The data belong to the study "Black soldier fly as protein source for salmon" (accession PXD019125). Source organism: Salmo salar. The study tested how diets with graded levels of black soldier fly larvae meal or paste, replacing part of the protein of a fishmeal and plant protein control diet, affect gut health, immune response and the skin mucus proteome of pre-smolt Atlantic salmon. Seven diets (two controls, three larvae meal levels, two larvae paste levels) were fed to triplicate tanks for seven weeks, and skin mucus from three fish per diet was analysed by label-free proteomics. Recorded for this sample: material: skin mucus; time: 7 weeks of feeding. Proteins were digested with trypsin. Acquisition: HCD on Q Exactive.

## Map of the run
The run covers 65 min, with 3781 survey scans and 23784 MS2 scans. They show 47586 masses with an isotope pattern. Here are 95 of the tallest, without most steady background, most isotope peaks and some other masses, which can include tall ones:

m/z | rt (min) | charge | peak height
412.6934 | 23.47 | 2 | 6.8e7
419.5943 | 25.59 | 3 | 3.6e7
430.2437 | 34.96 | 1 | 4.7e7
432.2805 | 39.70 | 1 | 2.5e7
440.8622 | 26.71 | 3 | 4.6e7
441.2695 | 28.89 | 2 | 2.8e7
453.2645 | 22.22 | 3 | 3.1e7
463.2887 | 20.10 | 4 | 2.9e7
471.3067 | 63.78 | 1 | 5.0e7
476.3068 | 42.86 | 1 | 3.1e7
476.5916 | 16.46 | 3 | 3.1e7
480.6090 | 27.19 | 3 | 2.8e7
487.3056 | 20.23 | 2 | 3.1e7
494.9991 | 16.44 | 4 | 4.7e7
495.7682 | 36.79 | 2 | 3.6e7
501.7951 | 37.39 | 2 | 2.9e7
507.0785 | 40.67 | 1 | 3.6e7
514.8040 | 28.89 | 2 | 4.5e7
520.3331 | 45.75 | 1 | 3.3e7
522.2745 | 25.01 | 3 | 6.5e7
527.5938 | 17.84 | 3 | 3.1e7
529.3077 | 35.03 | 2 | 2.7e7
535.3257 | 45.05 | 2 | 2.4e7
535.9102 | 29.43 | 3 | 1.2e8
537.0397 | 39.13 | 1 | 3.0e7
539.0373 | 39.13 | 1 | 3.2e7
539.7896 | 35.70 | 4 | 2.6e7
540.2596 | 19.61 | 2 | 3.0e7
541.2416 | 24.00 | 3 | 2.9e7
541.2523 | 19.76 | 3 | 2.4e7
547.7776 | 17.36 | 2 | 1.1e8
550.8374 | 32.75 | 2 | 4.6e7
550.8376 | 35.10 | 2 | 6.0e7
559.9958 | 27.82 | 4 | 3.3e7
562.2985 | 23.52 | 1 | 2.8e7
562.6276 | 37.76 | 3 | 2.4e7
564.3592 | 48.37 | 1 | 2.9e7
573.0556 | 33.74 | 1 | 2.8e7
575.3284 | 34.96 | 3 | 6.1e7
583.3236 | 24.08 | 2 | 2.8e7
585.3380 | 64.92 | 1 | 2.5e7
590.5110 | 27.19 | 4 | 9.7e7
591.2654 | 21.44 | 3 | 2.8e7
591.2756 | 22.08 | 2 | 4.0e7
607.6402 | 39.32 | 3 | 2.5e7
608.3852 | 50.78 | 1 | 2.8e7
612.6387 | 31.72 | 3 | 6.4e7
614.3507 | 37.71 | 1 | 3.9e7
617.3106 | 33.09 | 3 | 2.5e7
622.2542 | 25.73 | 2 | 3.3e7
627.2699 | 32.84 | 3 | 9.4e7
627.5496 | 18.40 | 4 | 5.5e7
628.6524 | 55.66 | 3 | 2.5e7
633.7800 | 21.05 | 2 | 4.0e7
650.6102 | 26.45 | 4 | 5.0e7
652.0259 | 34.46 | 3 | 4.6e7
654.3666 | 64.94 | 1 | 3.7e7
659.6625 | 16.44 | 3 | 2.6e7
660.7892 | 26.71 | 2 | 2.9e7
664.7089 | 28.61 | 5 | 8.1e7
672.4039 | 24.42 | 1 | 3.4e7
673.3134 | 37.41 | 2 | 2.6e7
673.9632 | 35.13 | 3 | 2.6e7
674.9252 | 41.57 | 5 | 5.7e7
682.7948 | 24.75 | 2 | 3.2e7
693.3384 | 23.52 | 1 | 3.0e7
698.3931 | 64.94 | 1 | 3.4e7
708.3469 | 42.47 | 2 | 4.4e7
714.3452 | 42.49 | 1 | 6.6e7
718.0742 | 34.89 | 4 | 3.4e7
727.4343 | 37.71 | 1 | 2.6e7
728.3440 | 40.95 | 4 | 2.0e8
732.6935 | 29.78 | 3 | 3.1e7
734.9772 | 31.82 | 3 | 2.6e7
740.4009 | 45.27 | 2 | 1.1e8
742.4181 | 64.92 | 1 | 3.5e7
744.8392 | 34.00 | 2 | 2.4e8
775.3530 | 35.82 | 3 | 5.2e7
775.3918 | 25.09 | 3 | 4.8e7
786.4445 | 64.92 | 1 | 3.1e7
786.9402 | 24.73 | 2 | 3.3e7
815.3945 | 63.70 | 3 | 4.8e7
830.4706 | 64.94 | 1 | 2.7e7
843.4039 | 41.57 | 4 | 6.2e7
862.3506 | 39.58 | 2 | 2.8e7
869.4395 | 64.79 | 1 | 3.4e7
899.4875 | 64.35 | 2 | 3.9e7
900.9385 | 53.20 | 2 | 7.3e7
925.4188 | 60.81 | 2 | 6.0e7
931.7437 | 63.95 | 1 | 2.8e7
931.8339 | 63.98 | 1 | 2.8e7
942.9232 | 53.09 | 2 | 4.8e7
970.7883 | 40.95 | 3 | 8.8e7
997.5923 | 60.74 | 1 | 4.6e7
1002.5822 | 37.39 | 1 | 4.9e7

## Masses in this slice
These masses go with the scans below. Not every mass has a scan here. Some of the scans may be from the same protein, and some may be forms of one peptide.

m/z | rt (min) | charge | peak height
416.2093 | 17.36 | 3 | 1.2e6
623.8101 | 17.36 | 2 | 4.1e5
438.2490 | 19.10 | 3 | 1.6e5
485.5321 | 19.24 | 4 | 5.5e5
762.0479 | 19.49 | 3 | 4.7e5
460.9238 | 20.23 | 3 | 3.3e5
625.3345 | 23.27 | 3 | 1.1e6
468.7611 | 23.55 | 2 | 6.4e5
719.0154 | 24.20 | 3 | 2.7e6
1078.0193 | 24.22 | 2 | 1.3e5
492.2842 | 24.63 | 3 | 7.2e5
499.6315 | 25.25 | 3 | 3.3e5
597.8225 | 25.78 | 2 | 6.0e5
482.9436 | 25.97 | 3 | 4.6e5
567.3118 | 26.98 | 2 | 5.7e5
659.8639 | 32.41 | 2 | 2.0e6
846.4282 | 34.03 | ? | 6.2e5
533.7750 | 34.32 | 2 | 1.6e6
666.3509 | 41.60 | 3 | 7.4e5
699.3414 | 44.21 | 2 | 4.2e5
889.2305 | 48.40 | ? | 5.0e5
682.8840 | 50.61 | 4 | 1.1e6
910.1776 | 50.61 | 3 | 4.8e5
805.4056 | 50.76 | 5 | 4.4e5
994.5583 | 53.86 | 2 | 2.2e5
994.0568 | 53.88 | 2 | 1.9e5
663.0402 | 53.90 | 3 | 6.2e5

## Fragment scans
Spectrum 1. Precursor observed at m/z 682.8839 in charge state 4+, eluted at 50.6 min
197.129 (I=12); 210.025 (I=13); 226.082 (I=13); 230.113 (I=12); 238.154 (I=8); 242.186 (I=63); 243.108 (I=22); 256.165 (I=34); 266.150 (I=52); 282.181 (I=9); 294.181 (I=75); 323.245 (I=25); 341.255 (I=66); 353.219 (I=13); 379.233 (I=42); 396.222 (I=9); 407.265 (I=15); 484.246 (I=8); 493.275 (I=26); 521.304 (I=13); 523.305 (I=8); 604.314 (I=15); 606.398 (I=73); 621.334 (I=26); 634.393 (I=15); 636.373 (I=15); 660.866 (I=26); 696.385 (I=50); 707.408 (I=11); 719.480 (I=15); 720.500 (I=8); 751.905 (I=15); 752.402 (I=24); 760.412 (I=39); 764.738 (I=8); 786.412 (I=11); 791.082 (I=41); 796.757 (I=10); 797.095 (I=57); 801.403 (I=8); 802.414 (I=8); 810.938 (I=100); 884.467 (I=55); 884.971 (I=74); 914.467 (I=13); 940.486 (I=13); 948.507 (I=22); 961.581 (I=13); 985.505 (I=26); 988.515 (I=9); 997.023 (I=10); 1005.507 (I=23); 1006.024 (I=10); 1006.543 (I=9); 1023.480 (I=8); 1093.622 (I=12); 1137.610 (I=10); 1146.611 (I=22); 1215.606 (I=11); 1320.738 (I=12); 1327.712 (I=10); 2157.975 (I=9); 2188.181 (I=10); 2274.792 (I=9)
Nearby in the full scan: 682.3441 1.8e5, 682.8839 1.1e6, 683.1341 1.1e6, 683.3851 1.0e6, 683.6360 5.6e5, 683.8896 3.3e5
Best hit: LKVPPAINQFTQALDRQTATQLFK
Conf.: 99%
Alternative assignments: none in contention
Peak assignments:
* 810.938 = y14 2+
* 294.181 = y2
* 884.971 = y15 2+ iso1
* 606.398 = b6
* 341.255 = b3
* 242.186 = b2
* 884.467 = y15 2+
* 266.150 = int. PPA
* 696.385 = y12 2+
* 379.233 = int. PPAI
* 760.412 = y13 2+
* 621.334 = int. PPAINQ
* 493.275 = int. PPAIN
* 660.866 = y11 2+
* 323.245 = b3-H2O
* 752.402 = y13-NH3 2+ iso1
* 243.108 = int. NQ
* 948.507 = y16 2+
* 719.480 = b7
* 751.905 = y13-NH3 2+
* 407.265 = y3
* 636.373 = y5
* 961.581 = b9
* 230.113 = int. TQ
* 197.129 = int. VP
* 707.408 = y6
* 796.757 = y21 3+
* 396.222 = y7-NH3 2+
* 282.181 = int. PAI

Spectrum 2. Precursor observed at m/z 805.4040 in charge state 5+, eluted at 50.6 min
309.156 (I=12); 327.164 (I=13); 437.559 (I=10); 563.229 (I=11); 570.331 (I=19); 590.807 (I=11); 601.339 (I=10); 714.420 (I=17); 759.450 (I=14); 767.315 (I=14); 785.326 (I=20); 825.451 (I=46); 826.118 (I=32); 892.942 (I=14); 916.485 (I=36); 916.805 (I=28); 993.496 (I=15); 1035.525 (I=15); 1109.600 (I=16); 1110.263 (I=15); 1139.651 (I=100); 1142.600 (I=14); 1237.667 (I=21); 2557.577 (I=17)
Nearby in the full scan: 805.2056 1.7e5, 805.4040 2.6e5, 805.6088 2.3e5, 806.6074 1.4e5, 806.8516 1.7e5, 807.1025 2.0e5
Best hit: FGSYC(cam)GLPQTYC(cam)ISGINQWRDHLKPSQILQNLAR via the M+2 peak
Conf.: 50%
Alternative assignments: FGSYC(cam)GLPQTYC(cam)ISGIN(deam)QWRDHLKPSQILQNLAR via the M+1 peak [5%]
Peak assignments for the leading candidate:
* 1139.651 = y10
* 825.451 = y21 3+
* 916.485 = y23 3+
* 1237.667 = y21 2+
* 785.326 = b7
* 570.331 = y10 2+
* 714.420 = y6
* 767.315 = b7-H2O
* 759.450 = y13 2+
* 327.164 = int. PQT
* 309.156 = int. PQT-H2O
* 601.339 = y5

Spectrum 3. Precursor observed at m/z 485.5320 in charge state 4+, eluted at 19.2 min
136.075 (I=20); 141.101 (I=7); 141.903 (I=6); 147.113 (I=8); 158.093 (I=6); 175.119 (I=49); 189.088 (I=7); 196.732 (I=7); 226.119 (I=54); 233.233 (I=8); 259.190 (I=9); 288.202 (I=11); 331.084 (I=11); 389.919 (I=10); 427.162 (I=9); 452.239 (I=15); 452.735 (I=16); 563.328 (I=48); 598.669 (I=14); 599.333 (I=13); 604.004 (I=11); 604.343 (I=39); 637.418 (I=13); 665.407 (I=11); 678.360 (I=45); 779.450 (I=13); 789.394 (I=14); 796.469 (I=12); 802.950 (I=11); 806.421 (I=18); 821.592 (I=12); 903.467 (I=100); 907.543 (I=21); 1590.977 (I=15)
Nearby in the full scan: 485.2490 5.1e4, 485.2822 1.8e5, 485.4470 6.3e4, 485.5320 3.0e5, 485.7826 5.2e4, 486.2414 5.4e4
Best hit: KLNRPLANKPQDFQIR via the M+1 peak
Conf.: 99%
Alternative assignments: none in contention
Peak assignments:
* 903.467 = y7
* 226.119 = int. PQ
* 175.119 = y1
* 563.328 = y4
* 678.360 = y5
* 604.343 = y15 3+ iso1
* 907.543 = b8
* 806.421 = y6
* 452.239 = y7 2+
* 789.394 = y6-NH3
* 288.202 = y2
* 604.004 = y15 3+
* 158.093 = y1-NH3

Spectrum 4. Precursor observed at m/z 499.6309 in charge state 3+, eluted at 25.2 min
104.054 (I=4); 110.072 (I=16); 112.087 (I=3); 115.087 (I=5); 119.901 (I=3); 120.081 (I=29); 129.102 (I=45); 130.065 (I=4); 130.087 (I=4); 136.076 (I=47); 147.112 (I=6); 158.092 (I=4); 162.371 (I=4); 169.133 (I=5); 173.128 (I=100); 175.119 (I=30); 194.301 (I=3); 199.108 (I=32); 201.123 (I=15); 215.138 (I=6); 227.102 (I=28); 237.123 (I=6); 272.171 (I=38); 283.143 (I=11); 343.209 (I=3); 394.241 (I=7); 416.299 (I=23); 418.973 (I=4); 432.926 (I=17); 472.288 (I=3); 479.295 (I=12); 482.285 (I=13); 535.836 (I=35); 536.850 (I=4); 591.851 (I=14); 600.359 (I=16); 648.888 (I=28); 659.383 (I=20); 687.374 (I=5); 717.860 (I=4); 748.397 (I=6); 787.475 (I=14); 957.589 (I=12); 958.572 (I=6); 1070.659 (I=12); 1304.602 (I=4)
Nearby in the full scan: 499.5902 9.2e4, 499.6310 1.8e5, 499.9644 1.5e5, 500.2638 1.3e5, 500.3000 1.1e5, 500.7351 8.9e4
Best hit: SLPELGLKQDKIR
Conf.: 99%
Alternative assignments: none in contention
Peak assignments:
* 173.128 = a2
* 535.836 = y9 2+
* 199.108 = int. PE-CO
* 175.119 = y1
* 648.888 = y11 2+
* 227.102 = int. PE
* 416.299 = y3
* 659.383 = y5
* 432.926 = y11 3+
* 600.359 = y10 2+
* 201.123 = b2
* 787.475 = y6
* 591.851 = y10-NH3 2+
* 479.295 = y8 2+
* 1070.659 = y9
* 957.589 = y8
* 394.241 = y6 2+
* 158.092 = y1-NH3
* 112.087 = immonium R-NH3

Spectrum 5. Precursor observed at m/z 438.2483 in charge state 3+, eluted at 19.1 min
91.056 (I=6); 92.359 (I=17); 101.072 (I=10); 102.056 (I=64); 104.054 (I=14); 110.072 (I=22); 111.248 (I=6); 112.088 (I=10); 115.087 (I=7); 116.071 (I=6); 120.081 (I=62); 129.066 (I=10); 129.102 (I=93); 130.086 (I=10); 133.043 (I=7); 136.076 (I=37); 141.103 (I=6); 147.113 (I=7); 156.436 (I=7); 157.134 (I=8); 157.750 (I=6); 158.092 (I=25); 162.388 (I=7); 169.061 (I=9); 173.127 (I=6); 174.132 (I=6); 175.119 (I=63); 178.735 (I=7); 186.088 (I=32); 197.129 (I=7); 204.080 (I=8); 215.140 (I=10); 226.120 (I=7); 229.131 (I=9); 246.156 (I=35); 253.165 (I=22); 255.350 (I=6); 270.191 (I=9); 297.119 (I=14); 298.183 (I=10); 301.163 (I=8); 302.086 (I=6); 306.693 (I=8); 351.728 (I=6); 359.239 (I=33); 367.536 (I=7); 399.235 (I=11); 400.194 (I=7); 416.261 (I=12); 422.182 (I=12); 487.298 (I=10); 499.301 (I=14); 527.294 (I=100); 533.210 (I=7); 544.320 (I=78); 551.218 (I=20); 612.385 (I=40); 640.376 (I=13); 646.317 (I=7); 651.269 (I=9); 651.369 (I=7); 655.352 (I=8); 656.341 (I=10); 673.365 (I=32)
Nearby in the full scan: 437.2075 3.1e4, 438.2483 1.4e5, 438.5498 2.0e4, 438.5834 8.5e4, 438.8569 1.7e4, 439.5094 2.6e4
Best hit: LREQLEGQIAR
Conf.: 99%
Alternative assignments: none in contention
Peak assignments:
* 527.294 = b4
* 544.320 = y5
* 102.056 = immonium E
* 175.119 = y1
* 612.385 = a5
* 246.156 = y2
* 359.239 = y3
* 673.365 = y6
* 158.092 = y1-NH3
* 253.165 = b2-NH3
* 499.301 = a4
* 640.376 = b5
* 399.235 = b3
* 112.088 = immonium R-NH3
* 656.341 = y6-NH3
* 487.298 = y4
* 101.072 = immonium Q
* 229.131 = y2-NH3
* 270.191 = b2
* 655.352 = y6-H2O

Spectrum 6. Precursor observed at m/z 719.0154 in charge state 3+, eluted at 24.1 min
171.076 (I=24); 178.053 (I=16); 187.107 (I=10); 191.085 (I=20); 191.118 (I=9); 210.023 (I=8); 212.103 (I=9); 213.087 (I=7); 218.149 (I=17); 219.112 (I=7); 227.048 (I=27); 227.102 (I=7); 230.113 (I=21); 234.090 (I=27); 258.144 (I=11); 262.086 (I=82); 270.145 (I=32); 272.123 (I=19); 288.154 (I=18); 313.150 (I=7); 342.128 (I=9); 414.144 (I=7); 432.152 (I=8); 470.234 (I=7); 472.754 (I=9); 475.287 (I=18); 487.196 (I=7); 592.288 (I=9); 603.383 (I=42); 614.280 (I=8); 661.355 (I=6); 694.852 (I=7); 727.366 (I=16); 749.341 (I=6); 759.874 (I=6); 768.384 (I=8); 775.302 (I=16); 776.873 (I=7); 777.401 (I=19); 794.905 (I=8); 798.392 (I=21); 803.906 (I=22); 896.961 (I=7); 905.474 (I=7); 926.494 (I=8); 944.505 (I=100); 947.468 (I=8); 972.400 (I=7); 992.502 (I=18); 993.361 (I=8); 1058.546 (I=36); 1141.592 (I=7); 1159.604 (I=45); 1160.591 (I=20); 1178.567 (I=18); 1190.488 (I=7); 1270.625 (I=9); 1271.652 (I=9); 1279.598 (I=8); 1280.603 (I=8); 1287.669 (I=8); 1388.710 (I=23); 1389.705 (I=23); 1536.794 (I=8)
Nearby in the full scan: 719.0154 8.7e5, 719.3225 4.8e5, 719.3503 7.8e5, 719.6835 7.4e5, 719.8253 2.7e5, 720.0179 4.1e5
Best hit: TC(cam)TSVAFTQTNPEDKGSLAK
Conf.: 99%
Alternative assignments: none in contention
Peak assignments:
* 944.505 = y9
* 262.086 = b2
* 1159.604 = y11
* 603.383 = y6
* 1058.546 = y10
* 270.145 = int. TSV-H2O
* 234.090 = a2
* 1389.705 = y13 iso1
* 1388.710 = y13
* 803.906 = y15 2+
* 230.113 = int. TQ
* 475.287 = y5
* 288.154 = int. TSV
* 218.149 = y2
* 258.144 = int. SVA
* 187.107 = int. SV
* 1270.625 = y12-NH3
* 191.118 = int. AF-CO
* 212.103 = int. NP
* 342.128 = int. PED
* 472.754 = y9 2+
* 947.468 = y18 2+
* 614.280 = int. PEDKGS
* 432.152 = b4-H2O
* 926.494 = y9-H2O
* 794.905 = y15-H2O 2+
* 768.384 = y14 2+
* 1287.669 = y12
* 1141.592 = y11-H2O
* 227.102 = int. PE
* 219.112 = int. AF
* 313.150 = int. TNP
* 694.852 = y13 2+
* 896.961 = y17 2+
* 759.874 = y14-NH3 2+
* 749.341 = b7-H2O

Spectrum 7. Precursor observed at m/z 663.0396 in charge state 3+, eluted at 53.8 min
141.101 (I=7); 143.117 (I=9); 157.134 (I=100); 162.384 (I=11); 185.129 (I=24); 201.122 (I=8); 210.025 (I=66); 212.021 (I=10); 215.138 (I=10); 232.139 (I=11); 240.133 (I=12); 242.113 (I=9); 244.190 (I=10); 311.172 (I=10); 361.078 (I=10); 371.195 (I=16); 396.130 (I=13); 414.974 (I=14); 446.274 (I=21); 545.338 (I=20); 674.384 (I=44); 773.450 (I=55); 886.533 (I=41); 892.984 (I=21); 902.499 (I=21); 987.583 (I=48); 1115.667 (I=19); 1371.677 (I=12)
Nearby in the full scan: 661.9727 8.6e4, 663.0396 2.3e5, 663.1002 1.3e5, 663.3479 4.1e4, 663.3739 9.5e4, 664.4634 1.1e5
Best hit: AIEGIGTTEKTLVEVLTGR
Conf.: 99%
Alternative assignments: none in contention
Peak assignments:
* 157.134 = a2
* 773.450 = y7
* 987.583 = y9
* 674.384 = y6
* 886.533 = y8
* 185.129 = b2
* 446.274 = y4
* 892.984 = y17-H2O 2+
* 545.338 = y5
* 1115.667 = y10
* 371.195 = b4
* 232.139 = y2
* 215.138 = int. TL

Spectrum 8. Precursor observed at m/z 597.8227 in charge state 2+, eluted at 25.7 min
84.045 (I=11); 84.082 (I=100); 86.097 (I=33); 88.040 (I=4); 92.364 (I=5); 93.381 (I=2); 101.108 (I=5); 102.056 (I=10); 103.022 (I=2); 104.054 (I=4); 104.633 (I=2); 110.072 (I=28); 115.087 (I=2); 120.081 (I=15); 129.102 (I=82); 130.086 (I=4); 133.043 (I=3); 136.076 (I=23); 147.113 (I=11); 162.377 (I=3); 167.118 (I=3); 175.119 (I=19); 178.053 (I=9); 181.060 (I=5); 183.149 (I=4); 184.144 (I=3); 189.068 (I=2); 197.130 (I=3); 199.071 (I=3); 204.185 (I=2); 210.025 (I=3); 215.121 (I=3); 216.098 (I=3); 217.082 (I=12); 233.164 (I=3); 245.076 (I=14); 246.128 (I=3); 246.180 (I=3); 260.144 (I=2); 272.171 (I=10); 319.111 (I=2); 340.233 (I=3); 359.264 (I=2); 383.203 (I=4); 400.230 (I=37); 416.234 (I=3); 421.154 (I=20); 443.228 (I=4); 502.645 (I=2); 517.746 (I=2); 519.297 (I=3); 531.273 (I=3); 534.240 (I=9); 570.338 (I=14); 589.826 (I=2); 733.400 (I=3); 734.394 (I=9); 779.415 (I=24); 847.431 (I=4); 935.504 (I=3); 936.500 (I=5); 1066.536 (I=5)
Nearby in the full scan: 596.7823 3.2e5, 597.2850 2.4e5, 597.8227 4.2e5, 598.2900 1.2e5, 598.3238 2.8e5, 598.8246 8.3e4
Best hit: KMGVPYC(cam)IVK
Conf.: 99%
Alternative assignments: none in contention
Peak assignments:
* 84.082 = immonium K-NH3
* 129.102 = y1-H2O
* 86.097 = immonium L/I
* 779.415 = y6
* 136.076 = immonium Y
* 421.154 = int. PYC(cam)
* 147.113 = y1
* 534.240 = int. PYC(cam)I
* 101.108 = a1
* 1066.536 = y9
* 130.086 = y1-NH3
* 104.054 = immonium M
* 935.504 = y8
* 133.043 = immonium C(cam)
* 519.297 = y4
* 416.234 = b4
* 246.180 = y2
* 359.264 = y3
* 260.144 = b2

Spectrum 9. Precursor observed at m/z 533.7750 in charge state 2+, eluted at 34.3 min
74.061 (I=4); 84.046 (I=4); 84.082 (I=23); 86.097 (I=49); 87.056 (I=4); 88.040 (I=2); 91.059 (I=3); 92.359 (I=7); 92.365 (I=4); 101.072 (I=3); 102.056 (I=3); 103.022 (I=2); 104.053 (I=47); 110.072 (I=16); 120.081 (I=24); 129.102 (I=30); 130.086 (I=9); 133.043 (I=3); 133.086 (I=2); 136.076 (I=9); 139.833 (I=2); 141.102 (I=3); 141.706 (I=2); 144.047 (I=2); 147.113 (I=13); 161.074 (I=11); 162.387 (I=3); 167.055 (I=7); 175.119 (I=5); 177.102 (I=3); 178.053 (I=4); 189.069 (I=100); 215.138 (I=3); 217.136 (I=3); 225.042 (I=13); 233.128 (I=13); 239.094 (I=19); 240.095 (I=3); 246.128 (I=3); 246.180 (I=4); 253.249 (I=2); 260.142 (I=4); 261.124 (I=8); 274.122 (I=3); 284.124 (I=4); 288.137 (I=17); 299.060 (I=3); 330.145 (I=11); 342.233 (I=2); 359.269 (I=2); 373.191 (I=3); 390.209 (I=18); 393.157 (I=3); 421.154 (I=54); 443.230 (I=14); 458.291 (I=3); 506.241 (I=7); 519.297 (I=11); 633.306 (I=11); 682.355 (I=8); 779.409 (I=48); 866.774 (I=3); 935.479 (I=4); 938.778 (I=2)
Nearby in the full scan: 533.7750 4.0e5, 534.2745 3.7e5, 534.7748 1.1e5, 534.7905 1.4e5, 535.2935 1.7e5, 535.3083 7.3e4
Relative to scan 8, this peptide measures about 128.10 Da lighter. Recurring here: that scan's y1, y2, y3, y4 and y6. Shifted by that mass: that scan's b4 to 288.137 (b3 here).
Best hit: MGVPYC(cam)IVK
Conf.: 99%
Alternative assignments: none in contention
Peak assignments:
* 189.069 = b2
* 421.154 = int. PYC(cam)
* 86.097 = immonium L/I
* 779.409 = y6
* 104.053 = immonium M
* 129.102 = y1-H2O
* 84.082 = immonium K-NH3
* 390.209 = y6 2+
* 288.137 = b3
* 233.128 = int. PY-CO
* 147.113 = y1
* 519.297 = y4
* 633.306 = int. PYC(cam)IV
* 161.074 = a2
* 136.076 = immonium Y
* 130.086 = y1-NH3
* 261.124 = int. PY
* 682.355 = y5
* 260.142 = a3
* 246.180 = y2
* 246.128 = int. C(cam)I-CO
* 274.122 = int. C(cam)I
* 373.191 = int. C(cam)IV
* 133.043 = immonium C(cam)
* 359.269 = y3
* 342.233 = y3-NH3

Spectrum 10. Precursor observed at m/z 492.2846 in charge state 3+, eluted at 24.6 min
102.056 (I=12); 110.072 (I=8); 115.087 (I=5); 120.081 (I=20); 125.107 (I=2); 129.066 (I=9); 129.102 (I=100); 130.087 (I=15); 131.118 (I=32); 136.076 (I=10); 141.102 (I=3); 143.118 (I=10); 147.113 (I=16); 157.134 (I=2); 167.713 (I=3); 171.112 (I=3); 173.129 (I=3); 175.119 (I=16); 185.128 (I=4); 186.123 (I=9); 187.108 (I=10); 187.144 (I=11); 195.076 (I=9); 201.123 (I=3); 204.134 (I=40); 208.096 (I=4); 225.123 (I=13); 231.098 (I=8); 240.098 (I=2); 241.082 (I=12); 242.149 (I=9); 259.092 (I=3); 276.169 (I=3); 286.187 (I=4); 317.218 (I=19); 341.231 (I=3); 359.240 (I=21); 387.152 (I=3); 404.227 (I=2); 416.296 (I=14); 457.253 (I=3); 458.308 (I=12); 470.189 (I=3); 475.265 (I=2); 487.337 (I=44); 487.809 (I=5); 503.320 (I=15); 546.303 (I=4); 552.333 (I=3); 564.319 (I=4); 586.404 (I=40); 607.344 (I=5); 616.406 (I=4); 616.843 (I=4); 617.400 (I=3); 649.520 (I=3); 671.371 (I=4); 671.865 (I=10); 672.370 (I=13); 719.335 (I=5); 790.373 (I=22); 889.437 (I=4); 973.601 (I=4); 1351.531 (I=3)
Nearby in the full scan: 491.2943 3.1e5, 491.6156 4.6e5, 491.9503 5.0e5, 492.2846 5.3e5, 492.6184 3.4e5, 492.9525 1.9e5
Best hit: AGFKAAEDVVALRK
Conf.: 99%
Alternative assignments: none in contention
Peak assignments:
* 129.102 = y1-H2O
* 487.337 = y4
* 586.404 = y5
* 790.373 = b8
* 120.081 = immonium F
* 147.113 = y1
* 130.087 = y1-NH3
* 416.296 = y3
* 102.056 = immonium E
* 129.066 = b2
* 889.437 = b9
* 546.303 = b6
* 286.187 = y2-NH3
* 341.231 = int. ALR
* 457.253 = b5-H2O
* 387.152 = int. AAED
* 475.265 = b5
* 404.227 = b4

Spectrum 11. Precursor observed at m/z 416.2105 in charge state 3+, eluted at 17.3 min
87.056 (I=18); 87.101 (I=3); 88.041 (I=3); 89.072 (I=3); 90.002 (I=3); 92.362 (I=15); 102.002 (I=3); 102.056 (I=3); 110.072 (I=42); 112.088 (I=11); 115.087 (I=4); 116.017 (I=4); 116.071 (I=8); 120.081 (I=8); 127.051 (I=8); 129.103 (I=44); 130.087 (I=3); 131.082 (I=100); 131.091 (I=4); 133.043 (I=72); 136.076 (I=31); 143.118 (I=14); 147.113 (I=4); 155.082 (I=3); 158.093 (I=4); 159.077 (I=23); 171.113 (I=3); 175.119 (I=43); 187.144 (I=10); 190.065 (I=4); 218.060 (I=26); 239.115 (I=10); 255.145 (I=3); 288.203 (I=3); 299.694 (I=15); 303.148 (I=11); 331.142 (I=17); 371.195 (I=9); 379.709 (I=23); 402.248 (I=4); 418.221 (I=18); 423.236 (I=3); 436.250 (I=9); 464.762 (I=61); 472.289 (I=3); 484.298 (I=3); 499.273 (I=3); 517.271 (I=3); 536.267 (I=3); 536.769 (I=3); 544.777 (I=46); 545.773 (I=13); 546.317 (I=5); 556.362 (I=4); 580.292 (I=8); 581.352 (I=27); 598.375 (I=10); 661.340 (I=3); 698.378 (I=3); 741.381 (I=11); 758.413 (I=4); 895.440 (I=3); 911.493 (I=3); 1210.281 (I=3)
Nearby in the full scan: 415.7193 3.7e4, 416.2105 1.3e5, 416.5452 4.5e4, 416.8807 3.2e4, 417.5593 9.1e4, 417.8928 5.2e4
Best hit: SAC(cam)GIC(cam)PGRLR
Conf.: 99%
Alternative assignments: none in contention
Peak assignments:
* 131.082 = a2
* 133.043 = immonium C(cam)
* 464.762 = y8 2+
* 544.777 = y9 2+
* 175.119 = y1
* 581.352 = y5-NH3
* 218.060 = int. C(cam)G
* 379.709 = y6 2+
* 159.077 = b2
* 331.142 = int. C(cam)GI
* 299.694 = y5 2+
* 143.118 = int. GI-CO
* 741.381 = y6-NH3
* 112.088 = immonium R-NH3
* 598.375 = y5
* 371.195 = y6-NH3 2+
* 436.250 = y7 2+
* 580.292 = y10 2+
* 158.093 = y1-NH3
* 190.065 = int. C(cam)G-CO
* 758.413 = y6
* 536.769 = y9-NH3 2+ iso1
* 484.298 = y4-NH3
* 171.113 = int. GI
* 911.493 = y8-NH3
* 536.267 = y9-NH3 2+
* 155.082 = int. PG
* 288.203 = y2

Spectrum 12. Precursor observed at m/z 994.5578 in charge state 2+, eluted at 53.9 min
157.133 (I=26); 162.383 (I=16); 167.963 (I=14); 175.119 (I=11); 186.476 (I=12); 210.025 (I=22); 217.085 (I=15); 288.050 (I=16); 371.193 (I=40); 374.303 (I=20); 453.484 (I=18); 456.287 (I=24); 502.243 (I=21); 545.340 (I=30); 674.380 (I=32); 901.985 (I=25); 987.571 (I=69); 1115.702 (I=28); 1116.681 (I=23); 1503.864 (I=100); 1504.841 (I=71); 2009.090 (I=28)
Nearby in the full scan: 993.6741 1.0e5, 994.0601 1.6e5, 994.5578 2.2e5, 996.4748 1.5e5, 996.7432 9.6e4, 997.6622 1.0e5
Best hit: AIEGIGTTEKTLVEVLTGR via the M+1 peak
Conf.: 90%
Alternative assignments: none in contention
Peak assignments:
* 1503.864 = y14
* 987.571 = y9
* 371.193 = b4
* 674.380 = y6
* 545.340 = y5
* 157.133 = a2
* 901.985 = y17 2+
* 175.119 = y1

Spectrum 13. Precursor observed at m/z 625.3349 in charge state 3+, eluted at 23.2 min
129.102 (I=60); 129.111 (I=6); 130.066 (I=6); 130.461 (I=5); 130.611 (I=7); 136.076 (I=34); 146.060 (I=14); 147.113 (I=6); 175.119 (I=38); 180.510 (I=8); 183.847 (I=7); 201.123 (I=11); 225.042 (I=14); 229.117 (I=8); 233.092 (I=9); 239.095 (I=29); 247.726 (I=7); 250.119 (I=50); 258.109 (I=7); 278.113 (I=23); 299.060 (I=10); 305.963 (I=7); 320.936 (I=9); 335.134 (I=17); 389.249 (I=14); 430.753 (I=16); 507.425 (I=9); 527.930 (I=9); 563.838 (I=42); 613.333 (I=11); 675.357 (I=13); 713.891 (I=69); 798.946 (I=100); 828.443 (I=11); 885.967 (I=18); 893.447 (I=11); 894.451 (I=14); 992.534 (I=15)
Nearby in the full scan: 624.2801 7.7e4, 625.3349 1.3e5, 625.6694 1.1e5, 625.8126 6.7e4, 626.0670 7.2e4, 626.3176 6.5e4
Best hit: NYGIGQDIQPKRDLTR
Conf.: 90%
Alternative assignments: none in contention
Peak assignments:
* 798.946 = y14 2+
* 713.891 = y12 2+
* 250.119 = a2
* 563.838 = y9 2+
* 175.119 = y1
* 136.076 = immonium Y
* 278.113 = b2
* 335.134 = b3
* 389.249 = y3
* 201.123 = int. DI-CO
* 229.117 = int. DI

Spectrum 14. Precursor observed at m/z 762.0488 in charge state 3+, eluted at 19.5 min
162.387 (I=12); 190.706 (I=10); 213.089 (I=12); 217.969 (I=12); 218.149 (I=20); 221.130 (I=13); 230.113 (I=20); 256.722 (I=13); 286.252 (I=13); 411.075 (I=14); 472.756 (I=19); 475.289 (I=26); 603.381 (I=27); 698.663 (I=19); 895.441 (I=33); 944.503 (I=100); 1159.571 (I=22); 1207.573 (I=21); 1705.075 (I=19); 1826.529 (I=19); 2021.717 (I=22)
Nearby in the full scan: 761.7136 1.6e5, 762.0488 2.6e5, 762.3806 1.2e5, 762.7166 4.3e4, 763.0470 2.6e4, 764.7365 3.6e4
Best hit: KTC(cam)TSVAFTQTNPEDKGSLAK via the M+1 peak
Conf.: 90%
Alternative assignments: none in contention
Peak assignments:
* 944.503 = y9
* 895.441 = b8
* 603.381 = y6
* 475.289 = y5
* 1207.573 = b11-H2O
* 218.149 = y2
* 230.113 = int. TQ
* 472.756 = y9 2+

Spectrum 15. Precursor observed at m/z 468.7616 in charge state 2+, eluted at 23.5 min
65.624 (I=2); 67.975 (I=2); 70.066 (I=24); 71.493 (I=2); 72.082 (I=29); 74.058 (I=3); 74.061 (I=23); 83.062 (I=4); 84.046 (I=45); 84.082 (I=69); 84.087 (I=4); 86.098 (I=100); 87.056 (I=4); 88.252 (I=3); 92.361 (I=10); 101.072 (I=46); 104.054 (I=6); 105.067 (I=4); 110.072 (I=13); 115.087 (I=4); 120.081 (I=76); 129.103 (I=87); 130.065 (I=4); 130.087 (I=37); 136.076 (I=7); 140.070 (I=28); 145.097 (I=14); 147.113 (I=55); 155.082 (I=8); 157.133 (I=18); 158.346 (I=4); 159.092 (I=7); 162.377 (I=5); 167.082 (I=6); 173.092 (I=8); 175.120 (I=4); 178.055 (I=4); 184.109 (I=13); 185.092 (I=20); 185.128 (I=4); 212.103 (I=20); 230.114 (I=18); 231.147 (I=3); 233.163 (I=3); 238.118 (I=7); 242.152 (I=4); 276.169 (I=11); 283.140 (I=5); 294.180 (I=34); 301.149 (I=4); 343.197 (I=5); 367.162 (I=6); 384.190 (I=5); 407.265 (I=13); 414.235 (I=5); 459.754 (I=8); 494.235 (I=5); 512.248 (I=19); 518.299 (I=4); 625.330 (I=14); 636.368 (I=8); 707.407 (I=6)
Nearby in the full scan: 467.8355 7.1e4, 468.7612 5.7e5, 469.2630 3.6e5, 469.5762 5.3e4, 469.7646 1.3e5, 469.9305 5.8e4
Against scan 1, the neutral mass is about 1792.00 Da lighter. Shared peaks include scan 1's y2, y3, y5 and y6.
Best hit: QTATQLFK
Conf.: 98%
Alternative assignments: none in contention
Peak assignments:
* 86.098 = immonium L/I
* 129.103 = y1-H2O
* 120.081 = immonium F
* 84.082 = immonium K-NH3
* 147.113 = y1
* 101.072 = a1
* 84.046 = immonium Q-NH3
* 130.087 = y1-NH3
* 294.180 = y2
* 212.103 = b2-H2O
* 512.248 = b5-H2O
* 230.114 = b2
* 625.330 = b6-H2O
* 145.097 = int. TA-CO
* 407.265 = y3
* 276.169 = y2-H2O
* 173.092 = int. TA
* 636.368 = y5
* 459.754 = parent-H2O 2+
* 155.082 = int. TA-H2O
* 707.407 = y6
* 343.197 = int. TQL
* 384.190 = b4-H2O
* 283.140 = b3-H2O
* 414.235 = int. ATQL
* 301.149 = b3
* 242.152 = int. QL
* 518.299 = y4-NH3

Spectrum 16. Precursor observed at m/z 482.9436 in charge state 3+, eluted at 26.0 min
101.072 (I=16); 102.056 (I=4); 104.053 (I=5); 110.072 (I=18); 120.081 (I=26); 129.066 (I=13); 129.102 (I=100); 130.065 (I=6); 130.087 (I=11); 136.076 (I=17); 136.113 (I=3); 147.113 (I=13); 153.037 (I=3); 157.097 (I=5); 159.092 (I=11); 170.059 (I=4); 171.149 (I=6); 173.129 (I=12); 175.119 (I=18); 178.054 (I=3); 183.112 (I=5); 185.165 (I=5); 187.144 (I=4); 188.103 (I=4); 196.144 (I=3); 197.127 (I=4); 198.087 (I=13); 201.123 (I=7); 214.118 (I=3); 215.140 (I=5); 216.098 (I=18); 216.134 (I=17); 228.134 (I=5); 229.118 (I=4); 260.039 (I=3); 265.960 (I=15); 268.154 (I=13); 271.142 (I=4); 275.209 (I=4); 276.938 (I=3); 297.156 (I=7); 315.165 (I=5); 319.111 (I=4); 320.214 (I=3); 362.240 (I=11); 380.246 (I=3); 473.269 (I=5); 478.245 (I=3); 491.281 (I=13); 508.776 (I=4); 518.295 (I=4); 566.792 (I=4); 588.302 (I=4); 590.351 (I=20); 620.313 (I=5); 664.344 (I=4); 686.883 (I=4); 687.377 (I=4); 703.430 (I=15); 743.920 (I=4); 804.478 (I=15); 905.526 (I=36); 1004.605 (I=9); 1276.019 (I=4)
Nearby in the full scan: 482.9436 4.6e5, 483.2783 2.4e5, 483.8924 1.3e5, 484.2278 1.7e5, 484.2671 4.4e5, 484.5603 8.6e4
Best hit: AGVNTVTTLVESKK
Conf.: 99%
Alternative assignments: none in contention
Peak assignments:
* 129.102 = y1-H2O
* 905.526 = y8
* 590.351 = y5
* 101.072 = a2
* 703.430 = y6
* 804.478 = y7
* 491.281 = y4
* 147.113 = y1
* 129.066 = b2
* 130.087 = y1-NH3
* 362.240 = y3
* 1004.605 = y9
* 297.156 = int. VNT-H2O
* 228.134 = b3
* 315.165 = int. VNT
* 473.269 = y4-H2O
* 275.209 = y2
* 271.142 = int. GVN
* 102.056 = immonium E

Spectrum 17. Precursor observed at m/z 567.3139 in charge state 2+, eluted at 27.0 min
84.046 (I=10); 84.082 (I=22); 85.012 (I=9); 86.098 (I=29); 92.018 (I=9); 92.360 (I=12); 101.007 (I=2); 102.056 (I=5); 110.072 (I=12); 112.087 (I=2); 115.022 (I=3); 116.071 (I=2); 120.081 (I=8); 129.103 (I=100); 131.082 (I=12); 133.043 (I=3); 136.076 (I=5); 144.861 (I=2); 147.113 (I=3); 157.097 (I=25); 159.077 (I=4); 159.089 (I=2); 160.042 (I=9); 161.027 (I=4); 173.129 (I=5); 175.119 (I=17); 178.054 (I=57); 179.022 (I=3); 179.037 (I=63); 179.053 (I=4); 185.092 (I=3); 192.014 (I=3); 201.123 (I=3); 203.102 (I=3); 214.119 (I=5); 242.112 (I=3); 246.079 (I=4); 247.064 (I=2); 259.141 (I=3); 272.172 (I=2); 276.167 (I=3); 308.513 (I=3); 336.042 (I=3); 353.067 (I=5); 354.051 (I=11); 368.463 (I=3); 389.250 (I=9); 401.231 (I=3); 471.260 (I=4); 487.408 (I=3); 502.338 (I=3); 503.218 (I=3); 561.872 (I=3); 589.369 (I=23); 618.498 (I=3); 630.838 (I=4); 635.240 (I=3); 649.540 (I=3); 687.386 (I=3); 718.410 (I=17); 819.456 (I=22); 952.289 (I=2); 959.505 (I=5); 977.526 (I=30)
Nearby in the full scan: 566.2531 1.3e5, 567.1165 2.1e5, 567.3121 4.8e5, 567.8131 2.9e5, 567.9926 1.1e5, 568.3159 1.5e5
Best hit: GVGTTESILTR
Conf.: 99%
Alternative assignments: none in contention
Peak assignments:
* 129.103 = a2
* 977.526 = y9
* 86.098 = immonium L/I
* 157.097 = b2
* 589.369 = y5
* 819.456 = y7
* 175.119 = y1
* 718.410 = y6
* 131.082 = int. GT-CO
* 84.046 = immonium E-H2O
* 389.250 = y3
* 214.119 = b3
* 173.129 = int. SI-CO
* 959.505 = b10
* 102.056 = immonium E
* 159.077 = int. GT
* 203.102 = int. TT
* 276.167 = y2
* 502.338 = y4
* 185.092 = int. TT-H2O
* 259.141 = y2-NH3
* 201.123 = int. SI
* 401.231 = y7-H2O 2+
* 112.087 = immonium R-NH3

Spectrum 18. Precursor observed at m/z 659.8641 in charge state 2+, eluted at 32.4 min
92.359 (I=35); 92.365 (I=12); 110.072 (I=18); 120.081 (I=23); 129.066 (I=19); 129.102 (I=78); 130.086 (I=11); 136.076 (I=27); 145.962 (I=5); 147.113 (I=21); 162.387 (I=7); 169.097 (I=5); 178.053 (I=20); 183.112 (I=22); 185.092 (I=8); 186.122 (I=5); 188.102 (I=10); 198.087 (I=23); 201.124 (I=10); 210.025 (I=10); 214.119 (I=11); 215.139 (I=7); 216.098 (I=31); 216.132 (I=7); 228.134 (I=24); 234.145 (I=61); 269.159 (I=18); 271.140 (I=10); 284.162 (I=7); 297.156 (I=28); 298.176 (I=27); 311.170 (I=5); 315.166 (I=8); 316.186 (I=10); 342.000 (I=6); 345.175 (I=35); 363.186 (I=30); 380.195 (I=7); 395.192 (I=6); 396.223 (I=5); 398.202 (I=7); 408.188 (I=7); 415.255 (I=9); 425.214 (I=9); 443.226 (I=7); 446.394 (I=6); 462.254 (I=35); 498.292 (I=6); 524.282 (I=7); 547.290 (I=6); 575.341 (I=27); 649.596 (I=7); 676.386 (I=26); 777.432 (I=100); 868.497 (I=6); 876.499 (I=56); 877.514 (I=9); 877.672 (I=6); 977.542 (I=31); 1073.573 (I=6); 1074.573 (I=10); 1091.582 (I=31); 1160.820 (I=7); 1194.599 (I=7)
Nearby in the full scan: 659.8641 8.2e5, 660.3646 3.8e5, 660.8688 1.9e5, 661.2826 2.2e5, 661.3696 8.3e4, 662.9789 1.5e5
Compared with scan 16, this peptide measures about 128.10 Da lighter. The peaks in common include scan 16's b2, b3 and y1. Moved by the same mass: scan 16's y3 to 234.145 (y2 here), y4 to 363.186 (y3 here), y5 to 462.254 (y4 here), y6 to 575.341 (y5 here), y7 to 676.386 (y6 here).
Best hit: AGVNTVTTLVESK
Conf.: 99%
Alternative assignments: none in contention
Peak assignments:
* 777.432 = y7
* 129.102 = y1-H2O
* 234.145 = y2
* 876.499 = y8
* 345.175 = y3-H2O
* 462.254 = y4
* 216.098 = int. NT
* 977.542 = y9
* 1091.582 = y10
* 363.186 = y3
* 297.156 = int. VNT-H2O
* 575.341 = y5
* 298.176 = int. TTL-H2O
* 676.386 = y6
* 228.134 = b3
* 198.087 = int. NT-H2O
* 183.112 = int. TV-H2O
* 147.113 = y1
* 129.066 = b2
* 130.086 = y1-NH3
* 214.119 = int. VN
* 188.102 = int. NT-CO
* 271.140 = int. GVN
* 1074.573 = y10-NH3
* 316.186 = int. TTL
* 201.124 = int. TV
* 415.255 = int. VTTL
* 425.214 = b5-H2O
* 315.166 = int. VNT
* 524.282 = b6-H2O
* 215.139 = int. TL
* 216.132 = y2-H2O
* 443.226 = b5
* 1073.573 = y10-H2O
* 186.122 = int. VN-CO

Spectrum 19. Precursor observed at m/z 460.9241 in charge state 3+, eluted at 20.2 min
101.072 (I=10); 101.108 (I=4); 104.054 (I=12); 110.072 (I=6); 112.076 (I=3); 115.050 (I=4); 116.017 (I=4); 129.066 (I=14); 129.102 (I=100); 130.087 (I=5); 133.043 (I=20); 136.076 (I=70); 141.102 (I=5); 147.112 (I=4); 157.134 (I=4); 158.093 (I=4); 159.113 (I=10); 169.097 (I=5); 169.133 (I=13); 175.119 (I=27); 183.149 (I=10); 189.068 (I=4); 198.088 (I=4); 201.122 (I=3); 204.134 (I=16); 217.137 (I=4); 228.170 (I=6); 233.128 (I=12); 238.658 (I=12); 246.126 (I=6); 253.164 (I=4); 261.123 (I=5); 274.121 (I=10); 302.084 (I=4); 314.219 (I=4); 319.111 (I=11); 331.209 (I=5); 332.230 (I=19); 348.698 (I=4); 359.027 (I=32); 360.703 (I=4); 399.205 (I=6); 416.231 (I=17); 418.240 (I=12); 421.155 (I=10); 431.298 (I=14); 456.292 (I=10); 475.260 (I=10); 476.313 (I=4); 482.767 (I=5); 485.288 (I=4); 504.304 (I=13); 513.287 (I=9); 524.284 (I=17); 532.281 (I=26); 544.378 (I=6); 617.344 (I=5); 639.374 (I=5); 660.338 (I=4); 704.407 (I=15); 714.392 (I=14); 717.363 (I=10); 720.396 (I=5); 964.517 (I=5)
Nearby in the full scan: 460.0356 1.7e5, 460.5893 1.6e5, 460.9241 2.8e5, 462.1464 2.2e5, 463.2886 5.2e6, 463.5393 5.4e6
Best hit: KMGVPYC(cam)IVKGK via the M+1 peak
Conf.: 99%
Alternative assignments: none in contention
Peak assignments:
* 129.102 = y1-H2O
* 136.076 = immonium Y
* 133.043 = immonium C(cam)
* 332.230 = y3
* 416.231 = b4
* 204.134 = y2
* 704.407 = y6
* 431.298 = y4
* 104.054 = immonium M
* 421.155 = int. PYC(cam)
* 513.287 = b5
* 544.378 = y5
* 399.205 = b4-NH3
* 482.767 = y8 2+
* 130.087 = y1-NH3
* 964.517 = y8
* 314.219 = y3-H2O
* 147.112 = y1
* 485.288 = a5
* 101.108 = a1

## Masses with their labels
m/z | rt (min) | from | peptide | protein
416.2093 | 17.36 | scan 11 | SAC(cam)GIC(cam)PGRLR | RL34
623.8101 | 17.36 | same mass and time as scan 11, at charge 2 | SAC(cam)GIC(cam)PGRLR | RL34
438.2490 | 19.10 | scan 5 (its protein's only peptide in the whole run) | LREQLEGQIAR | Kinectin-like isoform X1 (A0A1S3QM35) (rests on one peptide)
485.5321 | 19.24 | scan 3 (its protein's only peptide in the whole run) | KLNRPLANKPQDFQIR via the M+1 peak | Myoferlin isoform X1 (A0A1S3NED0) (rests on one peptide)
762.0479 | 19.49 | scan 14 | KTC(cam)TSVAFTQTNPEDKGSLAK via the M+1 peak | rl7a
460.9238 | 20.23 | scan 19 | KMGVPYC(cam)IVKGK via the M+1 peak | rl7a
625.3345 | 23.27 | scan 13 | NYGIGQDIQPKRDLTR | rl7a
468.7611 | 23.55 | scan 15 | QTATQLFK | rl7a
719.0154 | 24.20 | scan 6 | TC(cam)TSVAFTQTNPEDKGSLAK | rl7a
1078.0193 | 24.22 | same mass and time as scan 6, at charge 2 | TC(cam)TSVAFTQTNPEDKGSLAK | rl7a
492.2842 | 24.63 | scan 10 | AGFKAAEDVVALRK | ANXA3
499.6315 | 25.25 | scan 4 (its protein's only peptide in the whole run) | SLPELGLKQDKIR | Pyruvate carboxylase (A0A1S3RIB8) (rests on one peptide)
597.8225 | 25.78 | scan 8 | KMGVPYC(cam)IVK | rl7a
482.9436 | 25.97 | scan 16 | AGVNTVTTLVESKK | rl7a
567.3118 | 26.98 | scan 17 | GVGTTESILTR | ANXA3
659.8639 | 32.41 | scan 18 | AGVNTVTTLVESK | rl7a
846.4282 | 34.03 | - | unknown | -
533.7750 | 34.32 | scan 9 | MGVPYC(cam)IVK | rl7a
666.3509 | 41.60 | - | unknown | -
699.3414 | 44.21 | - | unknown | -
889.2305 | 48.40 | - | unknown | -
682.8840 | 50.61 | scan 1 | LKVPPAINQFTQALDRQTATQLFK | rl7a
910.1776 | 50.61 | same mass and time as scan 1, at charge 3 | LKVPPAINQFTQALDRQTATQLFK | rl7a
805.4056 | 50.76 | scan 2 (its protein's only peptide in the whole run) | FGSYC(cam)GLPQTYC(cam)ISGINQWRDHLKPSQILQNLAR via the M+2 peak (uncertain) | Myoferlin isoform X1 (A0A1S3NED0), if the peptide is right (rests on one peptide)
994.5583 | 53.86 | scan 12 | AIEGIGTTEKTLVEVLTGR via the M+1 peak | ANXA3
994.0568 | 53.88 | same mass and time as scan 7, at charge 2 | AIEGIGTTEKTLVEVLTGR | ANXA3
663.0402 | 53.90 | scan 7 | AIEGIGTTEKTLVEVLTGR | ANXA3

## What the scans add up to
- Scans 1, 6, 8, 9, 13, 14, 15, 16, 18 and 19: 10 peptides of 60S ribosomal protein L7a (rl7a, B5DGW5). These scans cover residues 38-53, 74-97, 138-151, 176-187 and 197-217 of its 266 residues.
- Scans 7, 10, 12 and 17: 3 peptides of Annexin (ANXA3, B5X999). These scans cover residues 32-64 and 280-290 of its 339 residues.